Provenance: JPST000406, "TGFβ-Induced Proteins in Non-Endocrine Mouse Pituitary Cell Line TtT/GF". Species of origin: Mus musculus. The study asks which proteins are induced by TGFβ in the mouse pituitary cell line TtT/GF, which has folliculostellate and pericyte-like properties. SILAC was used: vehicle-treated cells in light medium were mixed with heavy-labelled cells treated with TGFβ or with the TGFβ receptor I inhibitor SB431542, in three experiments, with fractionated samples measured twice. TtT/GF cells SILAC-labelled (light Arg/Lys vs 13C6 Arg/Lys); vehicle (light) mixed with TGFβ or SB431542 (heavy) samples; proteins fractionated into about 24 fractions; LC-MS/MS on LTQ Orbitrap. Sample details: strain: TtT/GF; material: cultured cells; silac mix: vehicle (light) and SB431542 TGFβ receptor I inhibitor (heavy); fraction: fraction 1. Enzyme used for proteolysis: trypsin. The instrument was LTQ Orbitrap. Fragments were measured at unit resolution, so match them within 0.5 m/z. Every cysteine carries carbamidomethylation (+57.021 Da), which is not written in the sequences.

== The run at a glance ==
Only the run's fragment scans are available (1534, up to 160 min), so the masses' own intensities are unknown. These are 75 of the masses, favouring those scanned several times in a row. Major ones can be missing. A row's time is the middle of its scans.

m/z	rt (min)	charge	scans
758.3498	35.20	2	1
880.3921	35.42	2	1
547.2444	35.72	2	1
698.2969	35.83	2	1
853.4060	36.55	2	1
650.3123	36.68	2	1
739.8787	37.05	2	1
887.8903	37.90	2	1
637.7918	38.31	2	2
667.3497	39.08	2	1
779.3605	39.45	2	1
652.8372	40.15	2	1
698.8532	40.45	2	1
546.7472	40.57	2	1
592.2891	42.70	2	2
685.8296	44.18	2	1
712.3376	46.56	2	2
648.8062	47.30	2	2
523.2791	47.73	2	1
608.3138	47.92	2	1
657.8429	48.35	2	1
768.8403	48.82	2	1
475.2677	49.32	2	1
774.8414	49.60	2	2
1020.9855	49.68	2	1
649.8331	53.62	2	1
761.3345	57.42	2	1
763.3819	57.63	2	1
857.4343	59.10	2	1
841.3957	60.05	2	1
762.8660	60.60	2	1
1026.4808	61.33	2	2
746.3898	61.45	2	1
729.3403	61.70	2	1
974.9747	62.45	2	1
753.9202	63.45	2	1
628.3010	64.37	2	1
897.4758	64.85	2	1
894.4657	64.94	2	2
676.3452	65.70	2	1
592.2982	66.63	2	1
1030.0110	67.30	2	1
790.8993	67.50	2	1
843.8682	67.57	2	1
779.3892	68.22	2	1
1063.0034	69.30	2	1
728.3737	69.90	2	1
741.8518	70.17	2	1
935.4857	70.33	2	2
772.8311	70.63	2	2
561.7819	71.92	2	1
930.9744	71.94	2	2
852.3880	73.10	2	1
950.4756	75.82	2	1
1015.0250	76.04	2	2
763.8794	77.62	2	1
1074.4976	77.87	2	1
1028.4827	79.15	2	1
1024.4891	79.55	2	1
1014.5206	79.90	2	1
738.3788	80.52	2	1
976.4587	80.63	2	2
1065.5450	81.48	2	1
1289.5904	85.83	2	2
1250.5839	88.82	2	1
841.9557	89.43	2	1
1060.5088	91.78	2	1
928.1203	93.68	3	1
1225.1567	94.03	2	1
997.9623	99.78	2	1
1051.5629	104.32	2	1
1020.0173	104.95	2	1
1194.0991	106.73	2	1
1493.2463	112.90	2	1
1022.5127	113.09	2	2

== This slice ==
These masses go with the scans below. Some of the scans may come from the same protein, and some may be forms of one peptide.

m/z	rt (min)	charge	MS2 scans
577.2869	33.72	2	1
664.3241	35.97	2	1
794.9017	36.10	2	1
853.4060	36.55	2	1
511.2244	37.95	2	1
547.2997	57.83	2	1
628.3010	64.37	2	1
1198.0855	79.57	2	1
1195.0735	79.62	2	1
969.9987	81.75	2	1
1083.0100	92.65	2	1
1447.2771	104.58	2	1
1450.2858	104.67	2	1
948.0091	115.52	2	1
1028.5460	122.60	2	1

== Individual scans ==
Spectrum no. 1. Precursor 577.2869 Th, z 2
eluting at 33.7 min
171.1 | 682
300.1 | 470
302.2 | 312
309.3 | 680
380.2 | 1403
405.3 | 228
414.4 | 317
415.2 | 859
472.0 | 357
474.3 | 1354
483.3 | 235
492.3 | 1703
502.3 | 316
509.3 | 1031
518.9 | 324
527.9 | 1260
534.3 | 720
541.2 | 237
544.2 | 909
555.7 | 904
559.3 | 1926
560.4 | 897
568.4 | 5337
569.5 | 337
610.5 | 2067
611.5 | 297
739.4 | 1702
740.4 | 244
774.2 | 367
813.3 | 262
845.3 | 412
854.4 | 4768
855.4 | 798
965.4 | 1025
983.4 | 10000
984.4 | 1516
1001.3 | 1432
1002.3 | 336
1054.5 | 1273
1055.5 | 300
Suggested sequence: VAEDETEAGVK[Label:13C(6)] - confident
What each peak is: b2 = 171.1 | b3 = 300.1 | y3 = 309.3 | y4 = 380.2 | b4 = 415.2 | y9-H2O^2+ = 483.3 | y5-NH3 or y9^2+ = 492.3 | y5 = 509.3 | y10-H2O^2+ = 518.9 | y10^2+ = 527.9 | b5 = 544.2 | p-H2O^2+ = 568.4 | y6 = 610.5 | y6 isotope = 611.5 | y7 = 739.4 | y7 isotope = 740.4 | b7 = 774.2 | b8 = 845.3 | y8 = 854.4 | y8 isotope = 855.4 | y9-H2O = 965.4 | y9 = 983.4 | y9 isotope = 984.4 | b10 = 1001.3 | b10 isotope = 1002.3 | y10 = 1054.5 | y10 isotope = 1055.5

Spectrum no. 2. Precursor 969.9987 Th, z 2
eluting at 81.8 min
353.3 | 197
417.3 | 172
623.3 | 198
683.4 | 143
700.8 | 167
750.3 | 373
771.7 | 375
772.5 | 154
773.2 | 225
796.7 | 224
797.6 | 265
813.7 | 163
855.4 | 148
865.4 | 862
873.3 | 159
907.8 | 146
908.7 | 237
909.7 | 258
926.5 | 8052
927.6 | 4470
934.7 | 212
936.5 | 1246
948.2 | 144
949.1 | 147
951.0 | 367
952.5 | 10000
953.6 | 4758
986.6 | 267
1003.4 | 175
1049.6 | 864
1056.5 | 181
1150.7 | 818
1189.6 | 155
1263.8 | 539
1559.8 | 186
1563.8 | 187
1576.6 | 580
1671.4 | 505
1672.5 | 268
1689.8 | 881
Suggested sequence: FLDGNELTLADCNLLPK[Label:13C(6)] - confident
What each peak is: y6 = 750.3 | y7 = 865.4 | y8 = 936.5 | b9-NH3 = 986.6 | b9 = 1003.4 | y9 = 1049.6 | y10 = 1150.7 | b11 = 1189.6 | y11 = 1263.8 | b14 = 1576.6 | b15 = 1689.8

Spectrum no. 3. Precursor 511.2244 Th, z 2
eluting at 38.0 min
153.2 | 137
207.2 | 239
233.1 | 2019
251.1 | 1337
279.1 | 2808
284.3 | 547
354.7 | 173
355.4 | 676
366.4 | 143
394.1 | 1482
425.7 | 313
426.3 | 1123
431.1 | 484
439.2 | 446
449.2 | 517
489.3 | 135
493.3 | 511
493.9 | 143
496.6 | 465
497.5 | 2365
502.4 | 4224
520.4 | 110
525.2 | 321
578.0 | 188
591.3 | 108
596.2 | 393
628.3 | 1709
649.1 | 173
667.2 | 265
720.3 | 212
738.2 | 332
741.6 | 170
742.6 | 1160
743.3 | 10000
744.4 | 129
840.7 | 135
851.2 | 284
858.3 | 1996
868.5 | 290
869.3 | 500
Suggested sequence: YDDMAAAMK[Label:13C(6)] - confident
What each peak is: y1 = 153.2 | a2 = 251.1 | b2 = 279.1 | y2 = 284.3 | y3 = 355.4 | b3 = 394.1 | y4 = 426.3 | y5 = 497.5 | p-H2O^2+ = 502.4 | b4 = 525.2 | b5 = 596.2 | y6 = 628.3 | b6 = 667.2 | b7-H2O = 720.3 | b7 = 738.2 | y7 = 743.3 | y7 isotope = 744.4 | b8-H2O = 851.2 | y8 = 858.3 | b8 = 869.3

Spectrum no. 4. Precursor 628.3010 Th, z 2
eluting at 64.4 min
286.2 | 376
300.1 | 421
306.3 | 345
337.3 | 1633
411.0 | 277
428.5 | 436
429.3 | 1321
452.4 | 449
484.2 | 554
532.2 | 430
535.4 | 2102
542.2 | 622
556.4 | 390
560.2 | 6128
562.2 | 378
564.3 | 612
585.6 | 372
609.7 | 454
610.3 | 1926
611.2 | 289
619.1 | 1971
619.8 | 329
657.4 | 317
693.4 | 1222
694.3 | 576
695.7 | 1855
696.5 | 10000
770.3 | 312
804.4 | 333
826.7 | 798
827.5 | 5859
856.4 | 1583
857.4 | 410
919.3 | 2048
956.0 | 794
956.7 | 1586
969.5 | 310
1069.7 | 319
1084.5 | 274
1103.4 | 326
Suggested sequence: DAIYVFGGDNGK - tentative
What each peak is: y10^2+ = 535.4 | b5 = 562.2 | p-H2O^2+ = 619.1 | y9 = 956.7 | y10 = 1069.7

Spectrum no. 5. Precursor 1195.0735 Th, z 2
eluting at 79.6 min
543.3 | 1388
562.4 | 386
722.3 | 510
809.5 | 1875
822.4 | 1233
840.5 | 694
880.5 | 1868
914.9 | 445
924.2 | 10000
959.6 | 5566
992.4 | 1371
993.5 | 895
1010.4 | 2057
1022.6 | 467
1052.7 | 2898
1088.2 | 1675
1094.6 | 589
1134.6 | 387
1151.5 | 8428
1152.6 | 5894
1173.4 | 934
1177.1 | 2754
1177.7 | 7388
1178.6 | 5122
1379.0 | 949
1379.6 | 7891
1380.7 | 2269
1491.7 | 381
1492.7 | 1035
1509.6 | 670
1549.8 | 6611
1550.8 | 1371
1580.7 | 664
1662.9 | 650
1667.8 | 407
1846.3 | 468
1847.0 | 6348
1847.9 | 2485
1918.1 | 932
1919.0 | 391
Suggested sequence: DVAWAPSIGLPTSTIASCSQDGR - confident
What each peak is: b5 = 543.3 | y5 = 562.4 | y6 = 722.3 | y7 = 809.5 | b8-H2O = 822.4 | b8 = 840.5 | y8 = 880.5 | y18-H2O^2+ = 914.9 | y18^2+ = 924.2 | y19^2+ = 959.6 | b10-H2O = 992.4 | b10 = 1010.4 | y20^2+ = 1052.7 | y21^2+ = 1088.2 | y10 = 1094.6 | y13 = 1379.6 | y13 isotope = 1380.7 | b15-H2O = 1491.7 | y14 = 1492.7 | y15 = 1549.8 | y15 isotope = 1550.8 | b16 = 1580.7 | y16 = 1662.9 | b17 = 1667.8 | y18 = 1847.0 | y18 isotope = 1847.9 | y19 = 1918.1 | y19 isotope = 1919.0

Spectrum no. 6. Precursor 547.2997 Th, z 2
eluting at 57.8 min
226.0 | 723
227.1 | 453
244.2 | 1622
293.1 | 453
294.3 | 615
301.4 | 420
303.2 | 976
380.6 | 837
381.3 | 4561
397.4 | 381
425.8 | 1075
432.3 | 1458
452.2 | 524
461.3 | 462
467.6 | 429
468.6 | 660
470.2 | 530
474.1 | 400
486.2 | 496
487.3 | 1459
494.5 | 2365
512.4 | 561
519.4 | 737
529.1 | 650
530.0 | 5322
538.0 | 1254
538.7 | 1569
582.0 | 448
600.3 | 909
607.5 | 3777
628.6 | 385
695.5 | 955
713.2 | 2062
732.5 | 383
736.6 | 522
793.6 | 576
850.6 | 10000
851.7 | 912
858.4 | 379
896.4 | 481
Suggested sequence: DQGGELLSLR[Label:13C(6)] - confident
What each peak is: b2 = 244.2 | y2 = 294.3 | y3 = 381.3 | y7^2+ = 397.4 | y8^2+ = 425.8 | b5-NH3 = 470.2 | b5 = 487.3 | y4 = 494.5 | p-H2O^2+ = 538.7 | b6 = 600.3 | y5 = 607.5 | b7-H2O = 695.5 | y6 = 736.6 | y7 = 793.6 | y8 = 850.6 | y8 isotope = 851.7

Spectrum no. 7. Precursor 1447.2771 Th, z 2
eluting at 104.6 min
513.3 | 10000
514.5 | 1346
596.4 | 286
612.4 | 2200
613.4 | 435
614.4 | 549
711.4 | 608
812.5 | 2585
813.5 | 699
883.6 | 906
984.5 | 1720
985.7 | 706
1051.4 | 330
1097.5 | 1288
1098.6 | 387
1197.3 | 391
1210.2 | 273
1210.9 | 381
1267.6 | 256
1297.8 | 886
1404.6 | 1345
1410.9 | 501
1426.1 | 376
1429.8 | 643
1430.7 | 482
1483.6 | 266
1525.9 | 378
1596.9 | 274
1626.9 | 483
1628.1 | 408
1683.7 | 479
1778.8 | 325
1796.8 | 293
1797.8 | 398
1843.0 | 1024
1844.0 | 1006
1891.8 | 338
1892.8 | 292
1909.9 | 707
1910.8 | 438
Suggested sequence: VGSAADIPINISETDLSLLTATVVPPSGR - confident
What each peak is: y5 = 513.3 | y5 isotope = 514.5 | b7-H2O = 596.4 | y6 = 612.4 | y6 isotope = 613.4 | b7 = 614.4 | y8 = 812.5 | y8 isotope = 813.5 | y9 = 883.6 | y10 = 984.5 | y10 isotope = 985.7 | y11 = 1097.5 | y11 isotope = 1098.6 | y23^2+ = 1197.3 | y12 = 1210.9 | b13 = 1267.6 | y13 = 1297.8 | y14 = 1410.9 | y15 = 1525.9 | b16 = 1596.9 | y16 = 1626.9 | y16 isotope = 1628.1 | b17 = 1683.7 | b18-H2O = 1778.8 | b18 = 1796.8 | b18 isotope = 1797.8 | y18 = 1843.0 | y18 isotope = 1844.0 | b19 = 1909.9 | b19 isotope = 1910.8

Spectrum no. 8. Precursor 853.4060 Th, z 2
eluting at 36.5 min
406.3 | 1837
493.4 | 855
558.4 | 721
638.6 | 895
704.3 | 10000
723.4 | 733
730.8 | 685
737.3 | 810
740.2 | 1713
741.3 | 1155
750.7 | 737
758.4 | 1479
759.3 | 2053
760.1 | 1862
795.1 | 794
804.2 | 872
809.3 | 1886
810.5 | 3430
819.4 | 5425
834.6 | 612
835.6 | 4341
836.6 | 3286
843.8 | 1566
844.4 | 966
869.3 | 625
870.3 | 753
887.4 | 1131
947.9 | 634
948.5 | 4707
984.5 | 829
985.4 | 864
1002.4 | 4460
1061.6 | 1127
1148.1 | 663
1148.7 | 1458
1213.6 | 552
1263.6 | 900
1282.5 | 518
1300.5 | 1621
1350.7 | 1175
Suggested sequence: LNQSDSIEDPNSPAGR[Label:13C(6)] - confident
What each peak is: y4 = 406.3 | y5 = 493.4 | b5 = 558.4 | y7 = 704.3 | y14-H2O^2+ = 730.8 | y14^2+ or b7-H2O = 740.2 | b7 = 758.4 | y8 = 819.4 | p-H2O^2+ = 844.4 | b8-H2O = 869.3 | b8-NH3 = 870.3 | b8 = 887.4 | y9 = 948.5 | b9-H2O = 984.5 | b9-NH3 = 985.4 | b9 = 1002.4 | y10 = 1061.6 | y11 = 1148.7 | b11 = 1213.6 | y12 = 1263.6 | b12-H2O = 1282.5 | b12 = 1300.5 | y13 = 1350.7

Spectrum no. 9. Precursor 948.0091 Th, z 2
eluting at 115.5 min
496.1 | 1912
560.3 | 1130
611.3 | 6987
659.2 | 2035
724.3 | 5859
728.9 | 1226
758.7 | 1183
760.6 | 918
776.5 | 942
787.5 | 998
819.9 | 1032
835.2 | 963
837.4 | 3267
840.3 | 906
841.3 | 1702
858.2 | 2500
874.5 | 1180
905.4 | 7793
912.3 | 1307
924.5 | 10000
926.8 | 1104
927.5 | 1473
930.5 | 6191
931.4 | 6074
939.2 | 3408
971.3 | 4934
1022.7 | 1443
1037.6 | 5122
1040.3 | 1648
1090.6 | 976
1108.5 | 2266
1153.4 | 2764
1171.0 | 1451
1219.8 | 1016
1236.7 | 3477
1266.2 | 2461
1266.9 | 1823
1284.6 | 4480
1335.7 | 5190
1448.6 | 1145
Suggested sequence: VDTMIVQAISLLDDLDK[Label:13C(6)] - confident
What each peak is: y4 = 496.1 | b5 = 560.3 | y5 = 611.3 | b6 = 659.2 | y6 = 724.3 | b7 = 787.5 | y7 = 837.4 | b8-H2O = 840.3 | b8-NH3 or y15^2+ = 841.3 | b8 = 858.2 | y8 = 924.5 | p-H2O^2+ = 939.2 | b9 = 971.3 | y9 = 1037.6 | y10-H2O = 1090.6 | y10 = 1108.5 | b11-H2O = 1153.4 | y11 = 1236.7 | b12 = 1284.6 | y12 = 1335.7 | y13 = 1448.6

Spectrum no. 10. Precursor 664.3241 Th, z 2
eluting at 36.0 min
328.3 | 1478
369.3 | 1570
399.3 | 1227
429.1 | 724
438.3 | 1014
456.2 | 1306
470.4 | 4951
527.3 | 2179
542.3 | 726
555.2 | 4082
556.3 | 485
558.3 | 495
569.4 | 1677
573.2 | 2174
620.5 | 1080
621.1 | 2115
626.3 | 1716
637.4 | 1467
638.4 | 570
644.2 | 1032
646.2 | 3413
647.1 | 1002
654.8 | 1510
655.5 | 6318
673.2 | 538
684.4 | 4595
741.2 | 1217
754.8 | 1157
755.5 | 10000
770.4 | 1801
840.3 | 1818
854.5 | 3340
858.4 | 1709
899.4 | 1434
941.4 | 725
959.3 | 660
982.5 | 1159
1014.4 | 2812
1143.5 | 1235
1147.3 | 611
Suggested sequence: EDTQVADVTTSR[Label:13C(6)] - confident
What each peak is: y3 = 369.3 | b4-H2O = 456.2 | y4 = 470.4 | y10^2+ = 542.3 | b5-H2O = 555.2 | y5 = 569.4 | b5 = 573.2 | b6-H2O = 626.3 | b6 = 644.2 | p-H2O^2+ = 655.5 | y6 = 684.4 | y7 = 755.5 | y8 = 854.5 | b8 = 858.4 | b9-H2O = 941.4 | b9 = 959.3 | y9 = 982.5

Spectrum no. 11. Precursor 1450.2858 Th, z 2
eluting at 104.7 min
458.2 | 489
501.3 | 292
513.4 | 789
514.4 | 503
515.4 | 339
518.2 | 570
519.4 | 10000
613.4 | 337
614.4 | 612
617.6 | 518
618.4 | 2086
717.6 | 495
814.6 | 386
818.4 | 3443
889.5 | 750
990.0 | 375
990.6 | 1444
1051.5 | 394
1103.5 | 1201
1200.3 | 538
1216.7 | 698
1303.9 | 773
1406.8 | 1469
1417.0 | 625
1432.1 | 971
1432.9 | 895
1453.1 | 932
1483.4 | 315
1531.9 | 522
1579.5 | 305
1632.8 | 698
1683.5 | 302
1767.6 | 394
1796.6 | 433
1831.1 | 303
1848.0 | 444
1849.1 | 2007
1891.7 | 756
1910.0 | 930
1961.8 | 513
Compared with scan 7, this peptide measures about 6.02 Da heavier. The peaks in common include scan 7's b7 and b19. Shifted by that mass: scan 7's y5 to 519.4, y6 to 618.4, y8 to 818.4, y9 to 889.5, y10 to 990.6.
Suggested sequence: VGSAADIPINISETDLSLLTATVVPPSGR[Label:13C(6)] - confident
What each peak is: y5 = 519.4 | b7 = 614.4 | y6 = 618.4 | y7 = 717.6 | y8 = 818.4 | y9 = 889.5 | y10 = 990.6 | b11 = 1051.5 | y11 = 1103.5 | y23^2+ = 1200.3 | y12 = 1216.7 | y13 = 1303.9 | y14 = 1417.0 | y15 = 1531.9 | y16 = 1632.8 | y18-H2O = 1831.1 | y18 = 1849.1 | b19 = 1910.0

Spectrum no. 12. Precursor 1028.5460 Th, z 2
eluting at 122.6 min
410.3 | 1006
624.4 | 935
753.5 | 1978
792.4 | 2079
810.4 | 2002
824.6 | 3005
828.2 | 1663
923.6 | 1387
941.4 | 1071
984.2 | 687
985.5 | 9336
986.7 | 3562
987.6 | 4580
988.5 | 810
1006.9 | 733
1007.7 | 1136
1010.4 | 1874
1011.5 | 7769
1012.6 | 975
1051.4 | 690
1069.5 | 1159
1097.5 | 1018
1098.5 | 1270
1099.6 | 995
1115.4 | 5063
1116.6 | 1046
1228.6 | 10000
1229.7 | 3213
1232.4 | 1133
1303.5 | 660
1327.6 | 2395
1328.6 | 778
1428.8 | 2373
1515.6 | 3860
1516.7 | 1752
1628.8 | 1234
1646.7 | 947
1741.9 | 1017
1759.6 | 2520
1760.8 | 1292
Suggested sequence: IQDALSTVLQYAEDVLSGK[Label:13C(6)] - confident
What each peak is: y4 = 410.3 | y6 = 624.4 | y7 = 753.5 | b8-H2O = 810.4 | y8 = 824.6 | b8 = 828.2 | b9-H2O = 923.6 | b9 = 941.4 | y9 = 987.6 | y9 isotope = 988.5 | b10-H2O = 1051.4 | b10 = 1069.5 | y10-H2O = 1097.5 | y10-NH3 = 1098.5 | y10-NH3 isotope = 1099.6 | y10 = 1115.4 | y11 = 1228.6 | y11 isotope = 1229.7 | b11 = 1232.4 | b12 = 1303.5 | y12 = 1327.6 | y12 isotope = 1328.6 | y13 = 1428.8 | y14 = 1515.6 | y14 isotope = 1516.7 | y15 = 1628.8 | b15 = 1646.7 | b16-H2O = 1741.9 | b16 = 1759.6 | b16 isotope = 1760.8

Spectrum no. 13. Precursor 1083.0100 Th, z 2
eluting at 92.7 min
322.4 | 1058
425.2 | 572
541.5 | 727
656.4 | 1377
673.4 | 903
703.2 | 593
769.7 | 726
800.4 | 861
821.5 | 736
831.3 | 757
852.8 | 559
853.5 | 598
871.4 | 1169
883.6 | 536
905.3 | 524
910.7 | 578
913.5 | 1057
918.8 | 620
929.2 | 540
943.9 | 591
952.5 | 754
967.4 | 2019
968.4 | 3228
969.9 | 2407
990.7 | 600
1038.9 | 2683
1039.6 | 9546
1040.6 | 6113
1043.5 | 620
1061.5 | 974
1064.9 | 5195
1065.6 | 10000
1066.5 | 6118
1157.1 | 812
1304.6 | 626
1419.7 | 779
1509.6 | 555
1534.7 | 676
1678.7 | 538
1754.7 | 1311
Suggested sequence: LLLAGYDDFNCNIWDAMK[Label:13C(6)] - confident
What each peak is: b3-H2O = 322.4 | y5 = 656.4 | y6 = 769.7 | y7 = 883.6 | y15^2+ = 913.5 | y16^2+ = 969.9 | b9-H2O = 990.7 | y8 = 1043.5 | y10 = 1304.6 | y11 = 1419.7 | y12 = 1534.7 | y14 = 1754.7

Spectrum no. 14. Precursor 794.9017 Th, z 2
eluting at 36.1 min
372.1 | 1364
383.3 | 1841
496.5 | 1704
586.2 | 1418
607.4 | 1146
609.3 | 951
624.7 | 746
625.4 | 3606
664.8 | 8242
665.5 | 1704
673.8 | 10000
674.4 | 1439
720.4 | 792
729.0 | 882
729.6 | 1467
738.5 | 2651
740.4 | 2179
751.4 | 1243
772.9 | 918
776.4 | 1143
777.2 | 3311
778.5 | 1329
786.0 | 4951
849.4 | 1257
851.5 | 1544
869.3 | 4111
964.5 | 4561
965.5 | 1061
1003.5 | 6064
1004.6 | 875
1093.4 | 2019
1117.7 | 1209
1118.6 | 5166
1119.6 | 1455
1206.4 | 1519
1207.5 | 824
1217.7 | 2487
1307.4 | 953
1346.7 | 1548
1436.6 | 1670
Suggested sequence: IEEVDK[Label:13C(6)]EDEITEK[Label:13C(6)] - confident
What each peak is: b3 = 372.1 | y3 = 383.3 | y4 = 496.5 | b5 = 586.2 | y5-H2O = 607.4 | y10^2+ = 609.3 | y5 = 625.4 | y11-H2O^2+ = 664.8 | y11^2+ = 673.8 | b6 = 720.4 | y12^2+ = 738.5 | y6 = 740.4 | p-H2O^2+ = 786.0 | b7 = 849.4 | y7-H2O = 851.5 | y7 = 869.3 | b8 = 964.5 | b8 isotope = 965.5 | y8 = 1003.5 | y8 isotope = 1004.6 | b9 = 1093.4 | y9 = 1118.6 | y9 isotope = 1119.6 | b10 = 1206.4 | b10 isotope = 1207.5 | y10 = 1217.7 | b11 = 1307.4 | y11 = 1346.7 | b12 = 1436.6

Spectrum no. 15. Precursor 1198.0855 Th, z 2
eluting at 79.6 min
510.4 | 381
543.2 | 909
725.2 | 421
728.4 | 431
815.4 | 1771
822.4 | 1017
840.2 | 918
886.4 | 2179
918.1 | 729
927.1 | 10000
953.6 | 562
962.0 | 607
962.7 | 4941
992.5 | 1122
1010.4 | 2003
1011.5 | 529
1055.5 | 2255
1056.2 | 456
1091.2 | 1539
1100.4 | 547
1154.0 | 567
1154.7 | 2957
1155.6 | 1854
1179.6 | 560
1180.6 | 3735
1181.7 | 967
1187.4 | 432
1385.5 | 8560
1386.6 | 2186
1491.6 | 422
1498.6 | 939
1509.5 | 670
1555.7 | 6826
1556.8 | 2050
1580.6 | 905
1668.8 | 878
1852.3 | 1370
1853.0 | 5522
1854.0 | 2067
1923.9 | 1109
Against scan 5, the neutral mass is about 6.02 Da heavier. Shared peaks include scan 5's b5, b8, b10 and b16. Shifted by that mass: that scan's y6 to 728.4, y7 to 815.4, y8 to 886.4, y10 to 1100.4, y13 to 1385.5.
Suggested sequence: DVAWAPSIGLPTSTIASCSQDGR[Label:13C(6)] - confident
What each peak is: b5 = 543.2 | y6 = 728.4 | y7 = 815.4 | b8-H2O = 822.4 | b8 = 840.2 | y8 = 886.4 | y18-H2O^2+ = 918.1 | y18^2+ = 927.1 | y19-H2O^2+ = 953.6 | y19^2+ = 962.7 | b10-H2O = 992.5 | b10 = 1010.4 | b10 isotope = 1011.5 | y20^2+ = 1055.5 | y21^2+ = 1091.2 | y10 = 1100.4 | y11 = 1187.4 | y13 = 1385.5 | y13 isotope = 1386.6 | b15-H2O = 1491.6 | y14 = 1498.6 | b15 = 1509.5 | y15 = 1555.7 | y15 isotope = 1556.8 | b16 = 1580.6 | y16 = 1668.8 | y18 = 1853.0 | y18 isotope = 1854.0 | y19 = 1923.9

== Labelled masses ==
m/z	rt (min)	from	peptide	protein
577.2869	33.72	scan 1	VAEDETEAGVK[Label:13C(6)]	Slc3a2
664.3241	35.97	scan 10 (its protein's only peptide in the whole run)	EDTQVADVTTSR[Label:13C(6)]	Fasn (rests on one peptide)
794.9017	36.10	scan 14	IEEVDK[Label:13C(6)]EDEITEK[Label:13C(6)]	Nop58
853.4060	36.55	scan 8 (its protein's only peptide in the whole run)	LNQSDSIEDPNSPAGR[Label:13C(6)]	Hook3 (rests on one peptide)
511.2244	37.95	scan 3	YDDMAAAMK[Label:13C(6)]	Ywhag (or a close relative)
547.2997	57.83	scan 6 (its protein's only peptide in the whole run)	DQGGELLSLR[Label:13C(6)]	Hars1 (or a close relative) (rests on one peptide)
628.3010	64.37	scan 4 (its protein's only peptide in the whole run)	DAIYVFGGDNGK (only a guess)	Lztr1, if the peptide is right (rests on one peptide)
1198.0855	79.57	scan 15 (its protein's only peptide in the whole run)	DVAWAPSIGLPTSTIASCSQDGR[Label:13C(6)]	Sec13 (rests on one peptide)
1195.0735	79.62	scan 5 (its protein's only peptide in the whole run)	DVAWAPSIGLPTSTIASCSQDGR	Sec13 (rests on one peptide)
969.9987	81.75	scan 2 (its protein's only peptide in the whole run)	FLDGNELTLADCNLLPK[Label:13C(6)]	Clic1 (rests on one peptide)
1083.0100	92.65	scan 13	LLLAGYDDFNCNIWDAMK[Label:13C(6)]	Gnb2
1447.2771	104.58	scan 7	VGSAADIPINISETDLSLLTATVVPPSGR	Flna
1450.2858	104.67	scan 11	VGSAADIPINISETDLSLLTATVVPPSGR[Label:13C(6)]	Flna
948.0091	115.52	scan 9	VDTMIVQAISLLDDLDK[Label:13C(6)]	Nop58
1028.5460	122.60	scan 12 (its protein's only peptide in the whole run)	IQDALSTVLQYAEDVLSGK[Label:13C(6)]	Eif3f (rests on one peptide)

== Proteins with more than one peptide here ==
- Scans 9 and 14: 2 peptides of Nucleolar protein 58 (Nop58, Q6DFW4). These scans cover residues 158-174 and 445-457 of its 536 residues.